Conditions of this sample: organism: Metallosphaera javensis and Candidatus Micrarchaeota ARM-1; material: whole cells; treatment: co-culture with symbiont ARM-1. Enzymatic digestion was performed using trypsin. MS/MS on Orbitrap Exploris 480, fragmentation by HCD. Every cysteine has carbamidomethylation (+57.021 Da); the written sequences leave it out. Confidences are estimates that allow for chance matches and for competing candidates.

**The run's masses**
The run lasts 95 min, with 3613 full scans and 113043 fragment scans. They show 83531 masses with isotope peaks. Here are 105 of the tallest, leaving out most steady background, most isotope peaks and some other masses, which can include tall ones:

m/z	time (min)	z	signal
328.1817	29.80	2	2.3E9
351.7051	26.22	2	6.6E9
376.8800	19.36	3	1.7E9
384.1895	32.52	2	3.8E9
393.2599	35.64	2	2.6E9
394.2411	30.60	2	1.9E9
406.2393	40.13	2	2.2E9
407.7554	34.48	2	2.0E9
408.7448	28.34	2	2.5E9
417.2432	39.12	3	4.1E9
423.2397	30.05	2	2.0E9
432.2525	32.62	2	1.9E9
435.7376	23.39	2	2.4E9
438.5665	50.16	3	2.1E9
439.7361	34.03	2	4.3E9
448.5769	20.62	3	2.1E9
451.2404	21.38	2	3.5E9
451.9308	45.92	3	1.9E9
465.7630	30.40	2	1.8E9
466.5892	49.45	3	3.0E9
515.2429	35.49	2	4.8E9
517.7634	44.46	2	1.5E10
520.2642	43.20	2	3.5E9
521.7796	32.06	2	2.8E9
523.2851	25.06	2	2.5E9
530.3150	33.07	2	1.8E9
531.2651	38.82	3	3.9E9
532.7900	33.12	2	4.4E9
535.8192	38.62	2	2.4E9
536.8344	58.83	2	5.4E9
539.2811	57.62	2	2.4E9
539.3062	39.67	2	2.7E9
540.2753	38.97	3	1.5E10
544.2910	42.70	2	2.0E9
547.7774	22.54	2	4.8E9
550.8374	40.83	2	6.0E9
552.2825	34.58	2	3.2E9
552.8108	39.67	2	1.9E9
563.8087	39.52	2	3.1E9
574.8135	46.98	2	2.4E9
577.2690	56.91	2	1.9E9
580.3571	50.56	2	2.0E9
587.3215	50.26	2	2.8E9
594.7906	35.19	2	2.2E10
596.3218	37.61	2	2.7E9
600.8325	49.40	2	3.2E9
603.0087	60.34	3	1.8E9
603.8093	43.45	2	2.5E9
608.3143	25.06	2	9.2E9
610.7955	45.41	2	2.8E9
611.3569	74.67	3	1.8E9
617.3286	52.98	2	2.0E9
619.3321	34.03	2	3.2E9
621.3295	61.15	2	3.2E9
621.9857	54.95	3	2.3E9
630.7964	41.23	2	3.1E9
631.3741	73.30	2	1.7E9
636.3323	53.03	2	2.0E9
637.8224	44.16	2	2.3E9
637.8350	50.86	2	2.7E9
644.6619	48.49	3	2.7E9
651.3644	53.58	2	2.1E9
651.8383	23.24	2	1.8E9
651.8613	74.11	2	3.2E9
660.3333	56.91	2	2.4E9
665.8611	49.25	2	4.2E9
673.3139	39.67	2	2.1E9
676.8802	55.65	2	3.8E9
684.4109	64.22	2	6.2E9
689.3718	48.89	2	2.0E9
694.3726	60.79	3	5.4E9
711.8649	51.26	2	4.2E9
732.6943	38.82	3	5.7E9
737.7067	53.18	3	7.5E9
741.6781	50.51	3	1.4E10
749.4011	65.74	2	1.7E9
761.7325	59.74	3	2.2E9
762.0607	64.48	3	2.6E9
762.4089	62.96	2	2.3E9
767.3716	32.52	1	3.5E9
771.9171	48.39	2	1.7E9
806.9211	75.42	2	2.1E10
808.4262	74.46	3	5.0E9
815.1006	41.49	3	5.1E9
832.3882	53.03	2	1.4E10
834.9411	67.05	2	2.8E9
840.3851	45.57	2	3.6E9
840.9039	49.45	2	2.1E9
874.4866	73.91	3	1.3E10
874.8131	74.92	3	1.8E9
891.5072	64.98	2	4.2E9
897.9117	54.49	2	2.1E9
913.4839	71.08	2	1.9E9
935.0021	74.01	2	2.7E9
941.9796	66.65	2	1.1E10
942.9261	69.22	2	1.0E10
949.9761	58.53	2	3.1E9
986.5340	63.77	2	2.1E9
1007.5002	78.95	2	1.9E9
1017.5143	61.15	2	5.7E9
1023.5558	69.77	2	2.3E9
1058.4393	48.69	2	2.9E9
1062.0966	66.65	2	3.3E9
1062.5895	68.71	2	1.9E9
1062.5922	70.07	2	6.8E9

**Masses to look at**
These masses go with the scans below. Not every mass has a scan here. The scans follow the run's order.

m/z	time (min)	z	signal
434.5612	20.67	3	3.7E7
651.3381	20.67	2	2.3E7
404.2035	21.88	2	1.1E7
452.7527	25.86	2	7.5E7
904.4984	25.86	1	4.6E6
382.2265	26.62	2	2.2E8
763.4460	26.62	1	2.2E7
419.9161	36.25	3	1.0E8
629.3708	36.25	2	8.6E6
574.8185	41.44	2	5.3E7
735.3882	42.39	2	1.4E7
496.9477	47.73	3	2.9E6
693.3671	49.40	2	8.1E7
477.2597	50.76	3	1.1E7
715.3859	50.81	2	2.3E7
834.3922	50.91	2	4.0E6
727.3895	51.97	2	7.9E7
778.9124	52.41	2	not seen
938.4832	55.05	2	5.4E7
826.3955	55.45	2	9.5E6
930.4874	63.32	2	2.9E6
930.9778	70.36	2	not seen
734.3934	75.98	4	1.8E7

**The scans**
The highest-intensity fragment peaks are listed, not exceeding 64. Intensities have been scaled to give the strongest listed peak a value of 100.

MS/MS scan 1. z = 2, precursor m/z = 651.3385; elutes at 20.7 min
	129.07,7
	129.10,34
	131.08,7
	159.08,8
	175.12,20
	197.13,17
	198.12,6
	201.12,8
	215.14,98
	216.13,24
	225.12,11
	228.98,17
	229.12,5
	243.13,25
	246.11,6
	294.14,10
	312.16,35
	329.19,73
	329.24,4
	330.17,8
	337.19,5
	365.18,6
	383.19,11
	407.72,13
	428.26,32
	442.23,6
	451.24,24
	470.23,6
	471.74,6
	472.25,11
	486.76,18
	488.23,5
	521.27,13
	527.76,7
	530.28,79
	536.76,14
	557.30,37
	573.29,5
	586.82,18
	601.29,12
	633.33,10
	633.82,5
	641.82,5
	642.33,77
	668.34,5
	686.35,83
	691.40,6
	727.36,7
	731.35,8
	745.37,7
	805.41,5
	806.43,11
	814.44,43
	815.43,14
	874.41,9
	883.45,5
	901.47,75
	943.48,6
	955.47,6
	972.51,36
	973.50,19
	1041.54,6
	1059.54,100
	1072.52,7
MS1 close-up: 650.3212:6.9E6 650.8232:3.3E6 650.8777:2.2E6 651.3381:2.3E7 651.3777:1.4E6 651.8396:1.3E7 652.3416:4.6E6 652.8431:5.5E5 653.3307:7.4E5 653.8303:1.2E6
Match: EISASKEEVPGR
Confidence: high, 99%
Peak identities: {"1059.54": "y10", "215.14": "a2", "686.35": "y6", "530.28": "y10^2", "642.33": "parent-H2O^2", "901.47": "y8", "329.19": "y3", "814.44": "y7", "557.30": "y5", "972.51": "y9", "312.16": "b3-H2O", "428.26": "y4", "243.13": "b2", "216.13": "internal-SK", "451.24": "y8^2", "175.12": "y1", "586.82": "y11^2", "486.76": "y9^2", "197.13": "internal-VP", "521.27": "y10-H2O^2", "407.72": "y7^2", "225.12": "b2-H2O", "383.19": "b4-H2O", "874.41": "b8", "330.17": "b3", "201.12": "internal-IS", "159.08": "internal-SA", "727.36": "b7-H2O", "745.37": "b7", "131.08": "internal-SA-CO", "470.23": "b5-H2O", "1041.54": "y10-H2O", "198.12": "internal-SK-H2O", "442.23": "y8-H2O^2", "955.47": "b9-H2O", "246.11": "internal-SAS", "229.12": "internal-EV", "488.23": "b5", "668.34": "y6-H2O"}

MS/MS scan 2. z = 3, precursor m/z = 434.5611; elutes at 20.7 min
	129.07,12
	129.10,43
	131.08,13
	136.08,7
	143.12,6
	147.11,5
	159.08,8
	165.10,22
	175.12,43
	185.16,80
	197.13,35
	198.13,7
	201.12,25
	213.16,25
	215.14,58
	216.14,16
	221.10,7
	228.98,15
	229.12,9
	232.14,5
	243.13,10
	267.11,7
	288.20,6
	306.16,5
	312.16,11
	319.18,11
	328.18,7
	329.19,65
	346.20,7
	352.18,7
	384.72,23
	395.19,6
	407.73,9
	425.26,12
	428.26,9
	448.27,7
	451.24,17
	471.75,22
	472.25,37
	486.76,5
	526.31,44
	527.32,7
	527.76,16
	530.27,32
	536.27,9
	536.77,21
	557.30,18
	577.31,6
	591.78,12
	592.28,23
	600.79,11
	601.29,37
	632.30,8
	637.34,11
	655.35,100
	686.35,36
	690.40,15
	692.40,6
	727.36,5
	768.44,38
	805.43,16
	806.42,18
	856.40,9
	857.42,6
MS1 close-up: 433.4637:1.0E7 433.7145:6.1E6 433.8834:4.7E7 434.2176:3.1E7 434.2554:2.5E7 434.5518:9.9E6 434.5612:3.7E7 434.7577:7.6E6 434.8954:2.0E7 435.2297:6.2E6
Same neutral mass as scan 1, in a different charge state and at about the same time. The peaks in common include that scan's y3, y4, y5, y6, y7^2, y8^2, y9^2 and y10^2.
Match: EISASKEEVPGR
Confidence: high, 99%
Peak identities: {"329.19": "y3", "215.14": "a2", "175.12": "y1", "686.35": "y6", "530.27": "y10^2", "165.10": "y3^2", "557.30": "y5", "451.24": "y8^2", "312.16": "y3-NH3", "243.13": "b2", "856.40": "b8-H2O", "428.26": "y4", "407.73": "y7^2", "727.36": "b7-H2O", "486.76": "y9^2", "232.14": "y2"}

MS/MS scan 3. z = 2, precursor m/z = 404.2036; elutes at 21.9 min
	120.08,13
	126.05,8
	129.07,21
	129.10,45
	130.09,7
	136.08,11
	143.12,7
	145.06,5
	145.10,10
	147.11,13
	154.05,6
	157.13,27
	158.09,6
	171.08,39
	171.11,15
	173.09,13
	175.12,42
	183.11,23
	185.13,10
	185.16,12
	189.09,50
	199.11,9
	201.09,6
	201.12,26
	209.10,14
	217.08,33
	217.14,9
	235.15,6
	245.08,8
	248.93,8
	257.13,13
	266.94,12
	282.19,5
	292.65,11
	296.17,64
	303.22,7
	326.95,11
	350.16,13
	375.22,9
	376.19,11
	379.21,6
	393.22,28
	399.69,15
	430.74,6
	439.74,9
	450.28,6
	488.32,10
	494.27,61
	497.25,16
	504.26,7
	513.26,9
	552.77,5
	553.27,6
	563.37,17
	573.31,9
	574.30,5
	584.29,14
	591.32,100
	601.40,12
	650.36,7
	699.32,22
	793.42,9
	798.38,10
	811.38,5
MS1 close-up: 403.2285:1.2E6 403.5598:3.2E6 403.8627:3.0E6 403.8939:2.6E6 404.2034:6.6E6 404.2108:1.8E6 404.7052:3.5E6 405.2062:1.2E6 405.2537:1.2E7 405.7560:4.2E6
Match: TDPTFAR
Confidence: fairly high, 95%
Peak identities: {"591.32": "y5", "296.17": "y5^2", "494.27": "y4", "189.09": "a2", "175.12": "y1", "217.08": "b2", "393.22": "y3", "171.11": "internal-PT-CO", "120.08": "imm F", "376.19": "y3-NH3", "199.11": "internal-PT", "573.31": "y5-H2O", "158.09": "y1-NH3", "574.30": "y5-NH3"}

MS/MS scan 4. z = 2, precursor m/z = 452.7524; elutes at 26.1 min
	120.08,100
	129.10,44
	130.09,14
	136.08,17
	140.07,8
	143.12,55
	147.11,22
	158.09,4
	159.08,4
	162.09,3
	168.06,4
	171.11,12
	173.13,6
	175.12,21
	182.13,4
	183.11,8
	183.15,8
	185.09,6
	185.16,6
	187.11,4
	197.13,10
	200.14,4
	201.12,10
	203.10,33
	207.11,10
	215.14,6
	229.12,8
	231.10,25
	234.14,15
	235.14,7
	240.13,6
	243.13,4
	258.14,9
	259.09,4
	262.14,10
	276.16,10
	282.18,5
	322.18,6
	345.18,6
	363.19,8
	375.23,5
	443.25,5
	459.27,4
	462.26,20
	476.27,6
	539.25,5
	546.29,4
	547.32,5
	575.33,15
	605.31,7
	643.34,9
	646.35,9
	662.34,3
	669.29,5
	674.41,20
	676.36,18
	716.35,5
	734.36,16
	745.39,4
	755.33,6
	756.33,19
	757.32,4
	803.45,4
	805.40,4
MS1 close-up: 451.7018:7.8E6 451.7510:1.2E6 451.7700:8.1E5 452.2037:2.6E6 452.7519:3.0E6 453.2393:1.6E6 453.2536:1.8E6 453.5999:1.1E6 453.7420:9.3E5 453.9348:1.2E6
Match: TEVISVEK
Confidence: high, 99%
Peak identities: {"129.10": "y1-H2O", "203.10": "a2", "231.10": "b2", "147.11": "y1", "674.41": "y6", "462.26": "y4", "575.33": "y5", "130.09": "y1-NH3", "276.16": "y2", "258.14": "y2-H2O", "443.25": "b4", "375.23": "y3", "803.45": "y7"}
Probable second peptide in the scan: GLEEIESK [z=2] - b2 171.11, y2 234.14, y3 363.19, y4 476.27, y5 605.31, y6 734.36

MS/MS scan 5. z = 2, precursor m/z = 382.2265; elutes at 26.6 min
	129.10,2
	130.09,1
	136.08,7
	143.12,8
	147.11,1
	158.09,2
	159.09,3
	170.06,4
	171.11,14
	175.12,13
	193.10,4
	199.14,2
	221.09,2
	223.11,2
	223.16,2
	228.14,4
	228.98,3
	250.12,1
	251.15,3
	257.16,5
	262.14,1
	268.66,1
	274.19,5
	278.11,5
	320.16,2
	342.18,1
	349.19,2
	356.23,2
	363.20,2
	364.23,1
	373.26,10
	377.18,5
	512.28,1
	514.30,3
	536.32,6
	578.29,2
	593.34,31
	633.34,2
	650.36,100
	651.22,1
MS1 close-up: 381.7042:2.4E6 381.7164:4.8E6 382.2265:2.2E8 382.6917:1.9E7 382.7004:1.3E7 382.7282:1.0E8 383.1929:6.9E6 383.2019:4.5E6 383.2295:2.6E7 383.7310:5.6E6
Match: LGGYVVR
Confidence: fairly high, 95%
Peak identities: {"650.36": "y6", "593.34": "y5", "171.11": "b2", "175.12": "y1", "373.26": "y3", "143.12": "a2", "136.08": "imm Y", "536.32": "y4", "257.16": "y2-NH3", "278.11": "internal-GGY", "274.19": "y2", "377.18": "internal-GGYV", "193.10": "internal-GY-CO", "228.14": "b3", "633.34": "y6-NH3", "221.09": "internal-GY", "320.16": "internal-GYV", "158.09": "y1-NH3", "199.14": "internal-VV", "356.23": "y3-NH3", "268.66": "y4^2"}

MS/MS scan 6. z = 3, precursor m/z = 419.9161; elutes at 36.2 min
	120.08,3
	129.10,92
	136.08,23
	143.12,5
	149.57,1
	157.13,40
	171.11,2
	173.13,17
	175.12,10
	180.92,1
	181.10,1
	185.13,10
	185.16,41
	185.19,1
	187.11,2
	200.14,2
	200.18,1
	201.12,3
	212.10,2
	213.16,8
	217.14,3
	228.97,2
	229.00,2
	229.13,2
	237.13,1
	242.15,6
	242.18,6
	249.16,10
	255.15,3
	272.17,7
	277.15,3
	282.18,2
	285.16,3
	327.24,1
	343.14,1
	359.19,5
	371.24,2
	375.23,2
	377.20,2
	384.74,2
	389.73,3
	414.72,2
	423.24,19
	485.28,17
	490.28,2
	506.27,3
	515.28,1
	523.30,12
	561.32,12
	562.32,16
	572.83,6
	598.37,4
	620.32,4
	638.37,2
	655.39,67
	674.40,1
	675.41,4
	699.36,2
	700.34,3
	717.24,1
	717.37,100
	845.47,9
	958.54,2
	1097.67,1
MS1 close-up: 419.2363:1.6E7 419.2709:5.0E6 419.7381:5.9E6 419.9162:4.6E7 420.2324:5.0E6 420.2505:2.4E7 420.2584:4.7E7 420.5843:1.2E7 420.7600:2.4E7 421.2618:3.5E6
Match: LVSLKPNMSLR
Confidence: high, 99%
Peak identities: {"717.37": "y6", "185.16": "a2", "423.24": "y7^2", "523.30": "y9^2", "175.12": "y1", "845.47": "y7", "213.16": "b2", "572.83": "y10^2", "359.19": "y6^2", "620.32": "y5", "700.34": "y6-NH3", "506.27": "y4", "414.72": "y7-NH3^2", "375.23": "y3", "699.36": "y6-H2O", "282.18": "b3-H2O", "958.54": "y8", "343.14": "internal-PNM"}

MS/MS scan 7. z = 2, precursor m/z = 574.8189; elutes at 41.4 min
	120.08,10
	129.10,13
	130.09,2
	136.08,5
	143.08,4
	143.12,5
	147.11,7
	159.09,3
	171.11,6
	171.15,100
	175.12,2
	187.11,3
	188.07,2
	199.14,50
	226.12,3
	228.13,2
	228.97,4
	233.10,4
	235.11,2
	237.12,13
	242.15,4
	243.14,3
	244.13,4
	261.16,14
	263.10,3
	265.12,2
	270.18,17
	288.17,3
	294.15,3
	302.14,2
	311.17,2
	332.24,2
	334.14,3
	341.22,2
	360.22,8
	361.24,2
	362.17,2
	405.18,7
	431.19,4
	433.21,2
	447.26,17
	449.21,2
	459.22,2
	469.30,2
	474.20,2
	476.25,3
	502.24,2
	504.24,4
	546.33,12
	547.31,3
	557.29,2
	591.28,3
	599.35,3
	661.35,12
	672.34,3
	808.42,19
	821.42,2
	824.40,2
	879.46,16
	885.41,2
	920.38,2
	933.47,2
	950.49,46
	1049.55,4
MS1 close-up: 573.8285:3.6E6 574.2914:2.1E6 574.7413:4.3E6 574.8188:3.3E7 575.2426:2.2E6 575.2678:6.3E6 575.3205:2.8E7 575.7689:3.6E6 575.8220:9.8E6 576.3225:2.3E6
Match: VVAAFDVSVNK
Confidence: high, 99%
Peak identities: {"171.15": "a2", "199.14": "b2", "950.49": "y9", "808.42": "y7", "447.26": "y4", "270.18": "b3", "879.46": "y8", "261.16": "y2", "129.10": "y1-H2O", "546.33": "y5", "661.35": "y6", "120.08": "imm F", "360.22": "y3", "405.18": "internal-AAFD", "147.11": "y1", "171.11": "internal-VA", "143.12": "internal-VA-CO", "242.15": "internal-VAA", "1049.55": "y10", "143.08": "internal-AA", "244.13": "y2-NH3", "263.10": "internal-FD", "334.14": "internal-AFD", "243.14": "y2-H2O", "187.11": "internal-VS", "235.11": "internal-FD-CO", "341.22": "b4", "933.47": "y9-NH3", "449.21": "internal-FDVS", "302.14": "internal-DVS", "433.21": "internal-AFDV", "362.17": "internal-FDV", "130.09": "y1-NH3"}

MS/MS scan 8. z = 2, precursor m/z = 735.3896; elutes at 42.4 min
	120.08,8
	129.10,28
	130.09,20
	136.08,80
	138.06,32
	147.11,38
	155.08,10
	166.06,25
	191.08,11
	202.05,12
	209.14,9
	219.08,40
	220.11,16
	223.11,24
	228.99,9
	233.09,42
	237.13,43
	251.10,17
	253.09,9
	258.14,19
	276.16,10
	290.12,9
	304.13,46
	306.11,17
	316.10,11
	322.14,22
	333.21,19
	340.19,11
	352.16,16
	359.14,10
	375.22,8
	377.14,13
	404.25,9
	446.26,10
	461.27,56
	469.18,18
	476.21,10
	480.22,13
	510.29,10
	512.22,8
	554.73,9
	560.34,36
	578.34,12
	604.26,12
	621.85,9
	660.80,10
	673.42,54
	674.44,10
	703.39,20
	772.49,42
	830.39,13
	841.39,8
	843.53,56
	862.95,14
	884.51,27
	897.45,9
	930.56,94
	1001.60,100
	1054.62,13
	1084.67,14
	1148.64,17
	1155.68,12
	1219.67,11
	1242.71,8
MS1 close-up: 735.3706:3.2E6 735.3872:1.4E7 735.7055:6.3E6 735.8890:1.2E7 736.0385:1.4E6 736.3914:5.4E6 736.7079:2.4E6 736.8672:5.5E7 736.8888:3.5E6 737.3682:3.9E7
Match: YSAM[Oxidation]ASAVLVGASVK
Confidence: high, 99%
Peak identities: {"1001.60": "y11", "930.56": "y10", "136.08": "imm Y", "461.27": "y5", "843.53": "y9", "673.42": "y7", "304.13": "b3-H2O", "772.49": "y8", "233.09": "b2-H2O", "219.08": "internal-AM[Oxidation]", "147.11": "y1", "560.34": "y6", "129.10": "y1-H2O", "223.11": "a2", "322.14": "b3", "130.09": "y1-NH3", "703.39": "parent-CH4SO^2", "333.21": "y3", "258.14": "internal-SAV", "469.18": "b4", "1148.64": "y12", "306.11": "internal-SAM[Oxidation]", "251.10": "b2", "1155.68": "y13-CH4SO", "1219.67": "y13", "191.08": "internal-AM[Oxidation]-CO", "476.21": "b5-CH4SO", "290.12": "internal-AM[Oxidation]A", "404.25": "y4", "1242.71": "y14-CH4SO"}

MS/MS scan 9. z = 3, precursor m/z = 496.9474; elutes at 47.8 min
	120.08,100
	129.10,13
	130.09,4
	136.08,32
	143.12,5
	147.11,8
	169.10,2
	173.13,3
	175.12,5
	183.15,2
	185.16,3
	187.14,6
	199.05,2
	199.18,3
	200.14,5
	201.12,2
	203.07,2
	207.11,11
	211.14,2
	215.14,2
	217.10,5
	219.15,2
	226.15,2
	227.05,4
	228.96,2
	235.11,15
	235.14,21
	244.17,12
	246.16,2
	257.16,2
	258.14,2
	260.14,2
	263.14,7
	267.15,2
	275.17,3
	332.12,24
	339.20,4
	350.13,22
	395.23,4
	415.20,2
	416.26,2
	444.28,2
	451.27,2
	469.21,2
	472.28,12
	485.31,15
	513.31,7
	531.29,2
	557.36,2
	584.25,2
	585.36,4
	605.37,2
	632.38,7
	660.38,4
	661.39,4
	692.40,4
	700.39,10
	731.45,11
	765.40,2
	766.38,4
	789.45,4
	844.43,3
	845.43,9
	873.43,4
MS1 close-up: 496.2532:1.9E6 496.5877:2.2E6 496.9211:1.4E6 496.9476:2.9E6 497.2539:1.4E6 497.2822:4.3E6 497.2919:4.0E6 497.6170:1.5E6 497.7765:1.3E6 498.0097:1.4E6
Match: K[Methyl]LSEIDPSFTLPK
Confidence: medium, 80%
Alternative assignments: KLSE[Methyl]IDPSFTLPK - very low, 5%
Peak identities (best match): {"120.08": "imm F", "129.10": "y1-H2O", "472.28": "b4", "244.17": "y2", "700.39": "b6", "147.11": "y1", "395.23": "y7^2", "585.36": "b5", "789.45": "y7", "130.09": "y1-NH3", "692.40": "y6", "605.37": "y5", "557.36": "a5", "226.15": "y2-H2O", "444.28": "a4"}

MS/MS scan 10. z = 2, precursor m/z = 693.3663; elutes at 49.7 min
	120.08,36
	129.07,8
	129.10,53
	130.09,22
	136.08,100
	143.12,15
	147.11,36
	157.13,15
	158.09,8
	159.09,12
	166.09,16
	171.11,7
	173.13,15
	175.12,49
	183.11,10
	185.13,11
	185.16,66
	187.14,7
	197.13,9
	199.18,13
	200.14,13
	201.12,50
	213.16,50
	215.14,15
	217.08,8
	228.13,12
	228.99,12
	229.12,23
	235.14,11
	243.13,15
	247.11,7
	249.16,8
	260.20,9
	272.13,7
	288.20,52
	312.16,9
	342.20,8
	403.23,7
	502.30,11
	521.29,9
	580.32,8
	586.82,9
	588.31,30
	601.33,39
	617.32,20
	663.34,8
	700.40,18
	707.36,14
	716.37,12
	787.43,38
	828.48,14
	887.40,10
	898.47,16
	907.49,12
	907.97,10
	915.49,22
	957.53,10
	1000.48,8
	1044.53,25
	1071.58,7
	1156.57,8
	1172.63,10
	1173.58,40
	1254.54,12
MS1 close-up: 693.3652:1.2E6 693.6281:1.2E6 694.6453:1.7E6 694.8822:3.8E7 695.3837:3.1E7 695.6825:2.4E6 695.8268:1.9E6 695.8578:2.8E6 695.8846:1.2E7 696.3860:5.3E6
Match: VLEEQGLDVDIR
Confidence: high, 99%
Peak identities: {"185.16": "a2", "288.20": "y2", "213.16": "b2", "175.12": "y1", "1173.58": "y10", "787.43": "y7", "1044.53": "y9", "915.49": "y8", "617.32": "y5", "898.47": "y8-NH3", "158.09": "y1-NH3", "342.20": "b3", "403.23": "y3"}

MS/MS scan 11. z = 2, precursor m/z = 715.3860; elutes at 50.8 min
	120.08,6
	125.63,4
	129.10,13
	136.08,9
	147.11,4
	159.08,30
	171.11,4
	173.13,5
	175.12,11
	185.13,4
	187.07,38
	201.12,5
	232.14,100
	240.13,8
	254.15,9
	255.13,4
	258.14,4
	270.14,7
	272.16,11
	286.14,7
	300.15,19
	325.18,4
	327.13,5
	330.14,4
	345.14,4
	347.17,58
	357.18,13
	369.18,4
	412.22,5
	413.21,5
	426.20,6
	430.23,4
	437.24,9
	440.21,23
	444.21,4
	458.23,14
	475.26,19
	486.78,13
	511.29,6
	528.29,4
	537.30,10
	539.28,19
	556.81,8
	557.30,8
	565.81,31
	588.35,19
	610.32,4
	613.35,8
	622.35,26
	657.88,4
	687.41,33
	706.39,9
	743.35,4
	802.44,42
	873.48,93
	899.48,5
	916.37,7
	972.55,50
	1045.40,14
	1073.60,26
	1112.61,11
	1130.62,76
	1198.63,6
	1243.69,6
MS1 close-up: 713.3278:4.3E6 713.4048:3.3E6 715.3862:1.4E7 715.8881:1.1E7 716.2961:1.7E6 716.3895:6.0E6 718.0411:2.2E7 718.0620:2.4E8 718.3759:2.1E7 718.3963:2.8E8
Match: DALGTVADVIKDGR
Confidence: high, 99%
Peak identities: {"232.14": "y2", "873.48": "y8", "1130.62": "y11", "347.17": "y3", "972.55": "y9", "802.44": "y7", "187.07": "b2", "687.41": "y6", "565.81": "y11^2", "159.08": "a2", "622.35": "y12^2", "1073.60": "y10", "440.21": "b5-H2O", "588.35": "y5", "475.26": "y4", "539.28": "b6-H2O", "300.15": "b3", "458.23": "b5", "486.78": "y9^2", "357.18": "b4", "175.12": "y1", "1112.61": "y11-H2O", "272.16": "a3", "537.30": "y10^2", "437.24": "y8^2", "706.39": "parent-H2O^2", "240.13": "internal-GTV-H2O", "557.30": "b6", "556.81": "y11-H2O^2", "613.35": "y12-H2O^2", "286.14": "internal-VAD", "1243.69": "y12", "1198.63": "b12", "201.12": "internal-TV", "173.13": "internal-TV-CO", "657.88": "y13^2", "528.29": "y10-H2O^2", "171.11": "internal-LG", "430.23": "a5", "610.32": "b7-H2O", "743.35": "b8", "330.14": "y3-NH3", "258.14": "internal-GTV", "185.13": "internal-AL"}

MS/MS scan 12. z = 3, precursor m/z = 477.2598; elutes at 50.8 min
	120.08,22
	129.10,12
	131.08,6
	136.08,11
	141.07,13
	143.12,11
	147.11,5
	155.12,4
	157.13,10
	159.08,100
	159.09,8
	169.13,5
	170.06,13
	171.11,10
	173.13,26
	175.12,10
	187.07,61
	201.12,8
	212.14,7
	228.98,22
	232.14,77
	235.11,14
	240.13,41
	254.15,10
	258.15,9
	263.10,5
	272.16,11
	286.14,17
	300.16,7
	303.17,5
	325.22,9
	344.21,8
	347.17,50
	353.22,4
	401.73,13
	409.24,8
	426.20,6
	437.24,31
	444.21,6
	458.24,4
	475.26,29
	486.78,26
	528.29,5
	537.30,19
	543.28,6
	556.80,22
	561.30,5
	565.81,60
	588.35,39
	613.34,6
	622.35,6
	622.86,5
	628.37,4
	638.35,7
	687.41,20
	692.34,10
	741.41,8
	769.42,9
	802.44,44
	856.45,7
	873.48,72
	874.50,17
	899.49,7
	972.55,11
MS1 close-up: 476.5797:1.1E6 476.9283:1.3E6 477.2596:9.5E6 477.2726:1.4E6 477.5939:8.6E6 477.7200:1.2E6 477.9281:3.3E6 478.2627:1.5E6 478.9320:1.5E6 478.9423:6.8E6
Same neutral mass as scan 11, in a different charge state and at about the same time. Recurring here: scan 11's y7, y8, y8^2, y9, y9^2, y10^2, y11^2 and y12^2.
Match: DALGTVADVIKDGR
Confidence: high, 99%
Peak identities: {"159.08": "a2", "232.14": "y2", "873.48": "y8", "187.07": "b2", "565.81": "y11^2", "347.17": "y3", "802.44": "y7", "240.13": "internal-GTV-H2O", "588.35": "y5", "437.24": "y8^2", "475.26": "y4", "173.13": "internal-TV-CO", "486.78": "y9^2", "556.80": "y11-H2O^2", "687.41": "y6", "537.30": "y10^2", "286.14": "internal-VAD", "401.73": "y7^2", "143.12": "internal-LG-CO", "272.16": "a3", "972.55": "y9", "175.12": "y1", "171.11": "internal-LG", "258.15": "internal-GTV", "344.21": "y6^2", "201.12": "internal-TV", "300.16": "b3", "856.45": "y8-NH3", "622.35": "y12^2", "528.29": "y10-H2O^2", "458.24": "y4-NH3"}

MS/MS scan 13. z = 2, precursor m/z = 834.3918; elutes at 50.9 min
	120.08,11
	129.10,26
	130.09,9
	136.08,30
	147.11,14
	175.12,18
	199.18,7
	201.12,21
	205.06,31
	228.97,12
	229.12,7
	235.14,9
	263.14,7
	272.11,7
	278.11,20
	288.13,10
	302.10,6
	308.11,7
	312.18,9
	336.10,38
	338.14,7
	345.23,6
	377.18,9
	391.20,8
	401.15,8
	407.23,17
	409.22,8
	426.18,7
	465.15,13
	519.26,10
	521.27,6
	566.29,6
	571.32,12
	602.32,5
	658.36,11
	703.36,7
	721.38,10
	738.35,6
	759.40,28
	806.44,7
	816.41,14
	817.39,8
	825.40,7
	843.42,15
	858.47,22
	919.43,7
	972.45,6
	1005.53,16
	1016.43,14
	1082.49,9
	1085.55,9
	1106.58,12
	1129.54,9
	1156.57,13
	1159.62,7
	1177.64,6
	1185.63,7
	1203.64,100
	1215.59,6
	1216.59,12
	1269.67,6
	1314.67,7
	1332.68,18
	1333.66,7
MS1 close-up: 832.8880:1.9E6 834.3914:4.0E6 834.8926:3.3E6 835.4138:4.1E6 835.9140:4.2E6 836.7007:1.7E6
Match: M[Oxidation]GMEPTFVTSPEGIR
Confidence: fairly high, 95%
Alternative assignments: MGM[Oxidation]EPTFVTSPEGIR - very low, 5%
Peak identities (best match): {"1203.64": "y11", "336.10": "b3", "205.06": "b2", "759.40": "y7", "858.47": "y8", "201.12": "internal-VT", "175.12": "y1", "1332.68": "y12", "1005.53": "y9", "465.15": "b4", "1106.58": "y10", "571.32": "y5", "658.36": "y6", "120.08": "imm F", "401.15": "b4-CH4SO", "308.11": "a3", "1314.67": "y12-H2O", "1185.63": "y11-H2O", "272.11": "b3-CH4SO", "345.23": "y3", "602.32": "y11^2"}

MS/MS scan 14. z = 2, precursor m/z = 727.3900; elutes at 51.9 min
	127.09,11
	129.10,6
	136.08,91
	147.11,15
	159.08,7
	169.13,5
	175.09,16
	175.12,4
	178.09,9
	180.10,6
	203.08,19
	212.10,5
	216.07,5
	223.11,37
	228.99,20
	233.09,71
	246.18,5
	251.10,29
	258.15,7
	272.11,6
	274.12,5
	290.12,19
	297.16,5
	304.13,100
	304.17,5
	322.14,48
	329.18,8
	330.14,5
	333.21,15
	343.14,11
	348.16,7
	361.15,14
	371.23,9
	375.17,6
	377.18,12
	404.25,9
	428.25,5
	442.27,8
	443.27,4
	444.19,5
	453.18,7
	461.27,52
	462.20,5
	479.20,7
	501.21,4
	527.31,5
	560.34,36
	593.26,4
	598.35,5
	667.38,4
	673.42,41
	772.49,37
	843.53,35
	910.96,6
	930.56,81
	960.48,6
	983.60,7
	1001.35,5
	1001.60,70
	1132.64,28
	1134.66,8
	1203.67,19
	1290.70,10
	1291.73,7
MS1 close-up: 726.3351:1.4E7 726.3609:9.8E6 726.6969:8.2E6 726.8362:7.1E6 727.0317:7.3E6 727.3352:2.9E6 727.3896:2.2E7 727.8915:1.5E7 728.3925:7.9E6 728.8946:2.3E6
Relative to scan 8, this peptide measures about 16.00 Da lighter. Shared peaks include that scan's y4, y5, y6, y7, y8, y9, y10 and y11. Moved by the same mass: that scan's b4 to 453.18, y12 to 1132.64, y13 to 1203.67.
Match: YSAMASAVLVGASVK
Confidence: high, 99%
Peak identities: {"304.13": "b3-H2O", "136.08": "imm Y", "930.56": "y10", "233.09": "b2-H2O", "1001.60": "y11", "461.27": "y5", "322.14": "b3", "673.42": "y7", "772.49": "y8", "223.11": "a2", "560.34": "y6", "843.53": "y9", "251.10": "b2", "1132.64": "y12", "1203.67": "y13", "203.08": "internal-AM", "290.12": "internal-SAM", "175.09": "internal-AM-CO", "147.11": "y1", "333.21": "y3", "361.15": "internal-SAMA", "1290.70": "y14", "404.25": "y4", "371.23": "internal-SAVL", "329.18": "internal-ASAV", "258.15": "internal-SAV", "159.08": "internal-SA", "983.60": "y11-H2O", "453.18": "b4", "272.11": "internal-SAM-H2O", "129.10": "y1-H2O", "246.18": "y2", "274.12": "internal-AMA", "443.27": "y5-H2O"}

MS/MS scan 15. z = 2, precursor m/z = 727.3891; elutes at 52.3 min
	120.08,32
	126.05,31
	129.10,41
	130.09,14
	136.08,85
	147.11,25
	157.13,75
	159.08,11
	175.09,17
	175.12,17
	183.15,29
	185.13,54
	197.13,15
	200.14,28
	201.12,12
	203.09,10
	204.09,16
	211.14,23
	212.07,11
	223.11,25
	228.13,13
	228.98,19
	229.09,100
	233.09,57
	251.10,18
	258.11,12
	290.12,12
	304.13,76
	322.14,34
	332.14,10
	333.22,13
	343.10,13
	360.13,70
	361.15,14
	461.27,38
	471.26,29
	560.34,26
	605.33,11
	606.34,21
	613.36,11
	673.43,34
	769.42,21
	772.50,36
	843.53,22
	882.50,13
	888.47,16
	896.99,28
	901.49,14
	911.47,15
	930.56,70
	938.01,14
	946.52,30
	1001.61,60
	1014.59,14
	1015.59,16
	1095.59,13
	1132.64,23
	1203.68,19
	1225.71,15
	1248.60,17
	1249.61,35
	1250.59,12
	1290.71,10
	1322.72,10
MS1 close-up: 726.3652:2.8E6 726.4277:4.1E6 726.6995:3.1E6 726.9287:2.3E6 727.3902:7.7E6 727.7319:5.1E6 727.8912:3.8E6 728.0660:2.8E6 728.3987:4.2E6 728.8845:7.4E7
Same precursor as scan 14 and at about the same time. The peaks in common include scan 14's y7, y8, y9, y10, y11, y12, y13 and y14.
Match: YSAMASAVLVGASVK
Confidence: high, 99%
Peak identities: {"136.08": "imm Y", "304.13": "b3-H2O", "930.56": "y10", "1001.61": "y11", "233.09": "b2-H2O", "129.10": "y1-H2O", "461.27": "y5", "772.50": "y8", "322.14": "b3", "673.43": "y7", "560.34": "y6", "223.11": "a2", "147.11": "y1", "1132.64": "y12", "843.53": "y9", "1203.68": "y13", "130.09": "y1-NH3", "361.15": "internal-SAMA", "228.13": "internal-VGA", "333.22": "y3", "290.12": "internal-SAM", "1290.71": "y14"}

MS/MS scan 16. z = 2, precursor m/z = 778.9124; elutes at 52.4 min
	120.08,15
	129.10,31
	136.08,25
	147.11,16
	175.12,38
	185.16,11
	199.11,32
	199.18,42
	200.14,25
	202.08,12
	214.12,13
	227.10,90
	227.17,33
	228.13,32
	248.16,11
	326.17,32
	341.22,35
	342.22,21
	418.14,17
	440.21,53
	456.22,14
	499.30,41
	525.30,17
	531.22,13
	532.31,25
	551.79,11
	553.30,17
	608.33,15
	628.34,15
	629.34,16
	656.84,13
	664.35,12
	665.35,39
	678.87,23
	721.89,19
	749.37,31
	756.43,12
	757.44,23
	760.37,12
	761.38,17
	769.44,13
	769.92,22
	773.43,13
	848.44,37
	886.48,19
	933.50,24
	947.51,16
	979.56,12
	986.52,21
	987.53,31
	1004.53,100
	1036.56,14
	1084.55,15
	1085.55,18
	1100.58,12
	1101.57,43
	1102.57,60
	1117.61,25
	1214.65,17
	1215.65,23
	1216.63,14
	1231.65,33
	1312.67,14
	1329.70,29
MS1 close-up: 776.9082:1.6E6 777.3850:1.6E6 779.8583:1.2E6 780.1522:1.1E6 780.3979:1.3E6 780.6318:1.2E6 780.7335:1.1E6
Match: PEVNIGVVGHVDHGK
Confidence: high, 99%
Peak identities: {"1004.53": "y10", "227.10": "b2", "440.21": "b4", "848.44": "y8", "1231.65": "y12", "199.11": "a2", "326.17": "b3", "749.37": "y7", "129.10": "y1-H2O", "1117.61": "y11", "986.52": "y10-H2O", "553.30": "b5", "525.30": "a5", "147.11": "y1", "947.51": "y9", "456.22": "y4", "1216.63": "b12", "1100.58": "y11-NH3"}

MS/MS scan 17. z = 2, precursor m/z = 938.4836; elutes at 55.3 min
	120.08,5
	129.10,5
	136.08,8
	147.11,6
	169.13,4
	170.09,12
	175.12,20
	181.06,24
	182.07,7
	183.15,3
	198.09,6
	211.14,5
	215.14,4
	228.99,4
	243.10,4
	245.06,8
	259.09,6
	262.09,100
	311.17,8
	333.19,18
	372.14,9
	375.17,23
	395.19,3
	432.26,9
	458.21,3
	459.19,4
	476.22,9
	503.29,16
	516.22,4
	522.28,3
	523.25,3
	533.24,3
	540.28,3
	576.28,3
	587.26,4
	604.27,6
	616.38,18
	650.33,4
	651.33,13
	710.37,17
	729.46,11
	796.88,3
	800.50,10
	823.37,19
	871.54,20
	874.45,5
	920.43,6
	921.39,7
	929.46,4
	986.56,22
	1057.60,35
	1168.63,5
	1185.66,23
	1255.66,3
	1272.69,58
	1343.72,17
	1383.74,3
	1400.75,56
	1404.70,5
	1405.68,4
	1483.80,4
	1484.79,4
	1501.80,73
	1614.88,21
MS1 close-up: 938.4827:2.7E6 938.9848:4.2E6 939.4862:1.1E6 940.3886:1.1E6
Match: NM[Oxidation]ITGASQADAAILAVSAR
Confidence: high, 99%
Peak identities: {"262.09": "b2", "1501.80": "y16", "1272.69": "y13", "1400.75": "y15", "1057.60": "y11", "1185.66": "y12", "375.17": "b3", "986.56": "y10", "1614.88": "y17", "871.54": "y9", "175.12": "y1", "616.38": "y6", "333.19": "y3", "1343.72": "y14", "503.29": "y5", "729.46": "y7", "800.50": "y8", "432.26": "y4", "476.22": "b4", "245.06": "b2-NH3", "311.17": "b3-CH4SO", "604.27": "b6", "198.09": "b2-CH4SO", "1168.63": "y12-NH3", "215.14": "internal-IT", "1484.79": "y16-H2O 13C", "1483.80": "y16-H2O", "459.19": "b4-NH3", "540.28": "b6-CH4SO", "1255.66": "y13-NH3", "533.24": "b5", "458.21": "b4-H2O", "576.28": "a6"}

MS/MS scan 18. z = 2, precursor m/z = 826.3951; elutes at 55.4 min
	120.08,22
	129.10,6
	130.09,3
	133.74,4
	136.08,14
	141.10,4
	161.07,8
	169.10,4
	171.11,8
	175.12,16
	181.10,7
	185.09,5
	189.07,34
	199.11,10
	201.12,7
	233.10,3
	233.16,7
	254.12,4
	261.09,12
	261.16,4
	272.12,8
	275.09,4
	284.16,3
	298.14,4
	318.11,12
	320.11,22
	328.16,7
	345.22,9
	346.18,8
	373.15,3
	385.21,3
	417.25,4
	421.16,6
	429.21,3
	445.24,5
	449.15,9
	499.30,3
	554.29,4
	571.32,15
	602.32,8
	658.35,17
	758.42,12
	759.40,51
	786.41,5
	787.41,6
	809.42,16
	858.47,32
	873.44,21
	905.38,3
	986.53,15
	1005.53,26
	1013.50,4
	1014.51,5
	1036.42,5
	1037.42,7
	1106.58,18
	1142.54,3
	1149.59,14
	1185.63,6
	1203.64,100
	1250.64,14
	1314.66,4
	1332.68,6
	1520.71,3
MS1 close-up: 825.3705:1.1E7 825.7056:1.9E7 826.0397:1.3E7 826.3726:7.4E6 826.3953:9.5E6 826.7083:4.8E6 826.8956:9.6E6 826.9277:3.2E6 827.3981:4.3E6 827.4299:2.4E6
Relative to scan 13, the neutral mass is about 15.99 Da lighter. Recurring here: that scan's y6, y7, y8, y9, y10, y11, y11^2 and y12. Moved by the same mass: scan 13's b2 to 189.07, b3 to 320.11, b4 to 449.15.
Match: MGMEPTFVTSPEGIR
Confidence: high, 99%
Peak identities: {"1203.64": "y11", "759.40": "y7", "189.07": "b2", "858.47": "y8", "1005.53": "y9", "320.11": "b3", "120.08": "imm F", "1106.58": "y10", "658.35": "y6", "175.12": "y1", "571.32": "y5", "261.09": "internal-ME", "318.11": "internal-GME", "199.11": "internal-PT", "449.15": "b4", "345.22": "y3", "161.07": "a2", "602.32": "y11^2", "171.11": "internal-GI", "346.18": "internal-PTF", "181.10": "internal-PT-H2O", "201.12": "internal-VT", "328.16": "internal-PTF-H2O", "1332.68": "y12", "421.16": "a4", "1185.63": "y11-H2O", "185.09": "internal-SP", "445.24": "internal-PTFV", "554.29": "y5-NH3", "1314.66": "y12-H2O", "233.10": "internal-ME-CO", "385.21": "internal-VTSP"}
Probable second peptide in the scan: TTSLTYIDGENGILR [z=2] - y7 758.42, y8 873.44, y9 986.53, y10 1149.59, y11 1250.64

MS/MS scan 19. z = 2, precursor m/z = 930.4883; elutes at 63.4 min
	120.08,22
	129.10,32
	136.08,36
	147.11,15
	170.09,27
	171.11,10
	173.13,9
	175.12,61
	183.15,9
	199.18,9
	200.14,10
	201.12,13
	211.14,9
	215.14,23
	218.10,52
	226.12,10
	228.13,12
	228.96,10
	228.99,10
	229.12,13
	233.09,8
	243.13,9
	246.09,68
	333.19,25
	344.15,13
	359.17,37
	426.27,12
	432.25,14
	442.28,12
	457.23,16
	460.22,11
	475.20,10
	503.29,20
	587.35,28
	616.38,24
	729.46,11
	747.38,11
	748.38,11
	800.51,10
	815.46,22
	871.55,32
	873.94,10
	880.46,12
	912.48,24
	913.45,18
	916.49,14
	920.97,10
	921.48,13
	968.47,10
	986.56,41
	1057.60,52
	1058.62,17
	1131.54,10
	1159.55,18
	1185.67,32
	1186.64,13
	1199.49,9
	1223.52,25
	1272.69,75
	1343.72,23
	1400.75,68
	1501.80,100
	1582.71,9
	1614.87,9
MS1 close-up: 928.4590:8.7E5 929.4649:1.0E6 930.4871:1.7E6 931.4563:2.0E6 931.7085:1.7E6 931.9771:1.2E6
Relative to scan 17, this peptide measures about 15.99 Da lighter. Shared peaks include that scan's y10, y11, y12, y13, y14, y15, y16 and y17. Shifted by that mass: that scan's b2 to 246.09, b3 to 359.17, b4 to 460.22.
Match: NMITGASQADAAILAVSAR
Confidence: high, 99%
Peak identities: {"1501.80": "y16", "1272.69": "y13", "246.09": "b2", "1400.75": "y15", "175.12": "y1", "218.10": "a2", "1057.60": "y11", "986.56": "y10", "359.17": "b3", "1185.67": "y12", "333.19": "y3", "616.38": "y6", "215.14": "internal-IT", "1343.72": "y14", "503.29": "y5", "432.25": "y4", "921.48": "parent-H2O^2", "729.46": "y7", "460.22": "b4", "800.51": "y8", "171.11": "internal-AV", "1614.87": "y17"}

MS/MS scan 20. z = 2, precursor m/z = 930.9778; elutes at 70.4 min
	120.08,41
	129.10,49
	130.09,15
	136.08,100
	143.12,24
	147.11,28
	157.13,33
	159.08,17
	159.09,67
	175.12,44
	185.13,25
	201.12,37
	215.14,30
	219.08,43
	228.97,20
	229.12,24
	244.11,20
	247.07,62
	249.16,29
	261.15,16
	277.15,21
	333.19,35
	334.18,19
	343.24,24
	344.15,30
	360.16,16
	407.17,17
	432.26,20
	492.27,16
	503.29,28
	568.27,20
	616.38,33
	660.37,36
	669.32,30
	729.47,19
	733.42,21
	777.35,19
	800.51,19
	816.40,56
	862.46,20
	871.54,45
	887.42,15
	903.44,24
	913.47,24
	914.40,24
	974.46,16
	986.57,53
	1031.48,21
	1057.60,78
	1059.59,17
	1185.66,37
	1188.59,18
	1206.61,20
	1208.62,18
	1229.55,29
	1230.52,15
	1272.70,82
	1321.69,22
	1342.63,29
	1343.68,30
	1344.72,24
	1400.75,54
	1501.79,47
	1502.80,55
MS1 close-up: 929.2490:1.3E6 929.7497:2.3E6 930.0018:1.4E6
Relative to scan 19, this peptide measures about 0.98 Da heavier. Shared peaks include that scan's y6, y7, y10, y11, y12, y13, y15 and y16. Moved by the same mass: that scan's b2 to 247.07, b3 to 360.16.
Match: N[Deamidated]MITGASQADAAILAVSAR
Confidence: fairly high, 95%
Peak identities: {"1272.70": "y13", "1057.60": "y11", "247.07": "b2", "1502.80": "y16 13C", "1400.75": "y15", "986.57": "y10", "1501.79": "y16", "871.54": "y9", "175.12": "y1", "219.08": "a2", "1185.66": "y12", "333.19": "y3", "616.38": "y6", "503.29": "y5", "432.26": "y4", "729.47": "y7", "360.16": "b3"}

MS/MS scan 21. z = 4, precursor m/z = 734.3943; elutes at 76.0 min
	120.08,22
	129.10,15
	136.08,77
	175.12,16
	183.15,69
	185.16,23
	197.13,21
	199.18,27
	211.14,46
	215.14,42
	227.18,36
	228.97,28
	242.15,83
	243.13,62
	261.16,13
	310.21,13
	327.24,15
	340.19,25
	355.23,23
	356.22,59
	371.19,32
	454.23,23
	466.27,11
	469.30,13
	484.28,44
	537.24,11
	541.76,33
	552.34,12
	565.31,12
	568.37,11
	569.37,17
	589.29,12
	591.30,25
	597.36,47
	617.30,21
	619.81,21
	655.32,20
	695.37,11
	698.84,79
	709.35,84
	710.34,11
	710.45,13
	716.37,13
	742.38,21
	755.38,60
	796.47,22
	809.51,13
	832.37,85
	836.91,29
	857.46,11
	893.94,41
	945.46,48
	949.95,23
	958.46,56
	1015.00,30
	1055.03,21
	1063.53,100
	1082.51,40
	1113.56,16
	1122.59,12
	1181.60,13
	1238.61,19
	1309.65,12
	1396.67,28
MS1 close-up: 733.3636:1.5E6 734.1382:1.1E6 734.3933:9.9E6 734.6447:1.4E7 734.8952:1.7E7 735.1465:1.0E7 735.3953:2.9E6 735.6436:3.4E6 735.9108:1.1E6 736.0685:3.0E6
Match: GAIIELLVPLENYLSAGVHIGTHTCTR
Confidence: high, 99%
Peak identities: {"1063.53": "y19^2", "832.37": "y7", "709.35": "y19^3", "242.15": "b3", "698.84": "y13^2", "136.08": "imm Y", "183.15": "internal-PL-CO", "243.13": "internal-IE", "755.38": "y14^2", "356.22": "internal-IIE", "958.46": "y17^2", "945.46": "y8", "597.36": "b6", "211.14": "internal-PL", "484.28": "b5", "215.14": "internal-IE-CO", "893.94": "y16^2", "1082.51": "y9", "227.18": "internal-II", "541.76": "y9^2", "1015.00": "y18^2", "836.91": "y15^2", "1396.67": "y13", "199.18": "internal-II-CO", "340.19": "internal-PLE", "591.30": "y10^2", "355.23": "b4", "949.95": "y17-NH3^2", "454.23": "internal-PLEN", "742.38": "y20^3", "617.30": "internal-PLENY", "197.13": "internal-VP", "619.81": "y11^2", "655.32": "y12^2", "1238.61": "y11", "175.12": "y1", "327.24": "a4", "710.45": "b7", "469.30": "internal-IIEL", "809.51": "b8", "310.21": "internal-LVP", "1309.65": "y12", "466.27": "b5-H2O", "537.24": "y4"}

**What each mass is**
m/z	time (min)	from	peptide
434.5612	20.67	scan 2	EISASKEEVPGR
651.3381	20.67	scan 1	EISASKEEVPGR
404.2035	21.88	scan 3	TDPTFAR
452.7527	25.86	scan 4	TEVISVEK
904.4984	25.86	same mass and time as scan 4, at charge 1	TEVISVEK
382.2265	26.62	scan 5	LGGYVVR
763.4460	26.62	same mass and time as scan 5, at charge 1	LGGYVVR
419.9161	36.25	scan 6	LVSLKPNMSLR
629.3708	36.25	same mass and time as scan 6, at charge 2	LVSLKPNMSLR
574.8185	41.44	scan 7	VVAAFDVSVNK
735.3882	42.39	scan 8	YSAM[Oxidation]ASAVLVGASVK
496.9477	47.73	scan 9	K[Methyl]LSEIDPSFTLPK (site uncertain)
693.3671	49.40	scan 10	VLEEQGLDVDIR
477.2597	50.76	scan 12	DALGTVADVIKDGR
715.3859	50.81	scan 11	DALGTVADVIKDGR
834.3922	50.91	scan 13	M[Oxidation]GMEPTFVTSPEGIR (site uncertain)
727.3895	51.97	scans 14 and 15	YSAMASAVLVGASVK
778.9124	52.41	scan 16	PEVNIGVVGHVDHGK
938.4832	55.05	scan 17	NM[Oxidation]ITGASQADAAILAVSAR
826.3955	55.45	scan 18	MGMEPTFVTSPEGIR
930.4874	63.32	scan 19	NMITGASQADAAILAVSAR
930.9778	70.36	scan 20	N[Deamidated]MITGASQADAAILAVSAR
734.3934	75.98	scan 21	GAIIELLVPLENYLSAGVHIGTHTCTR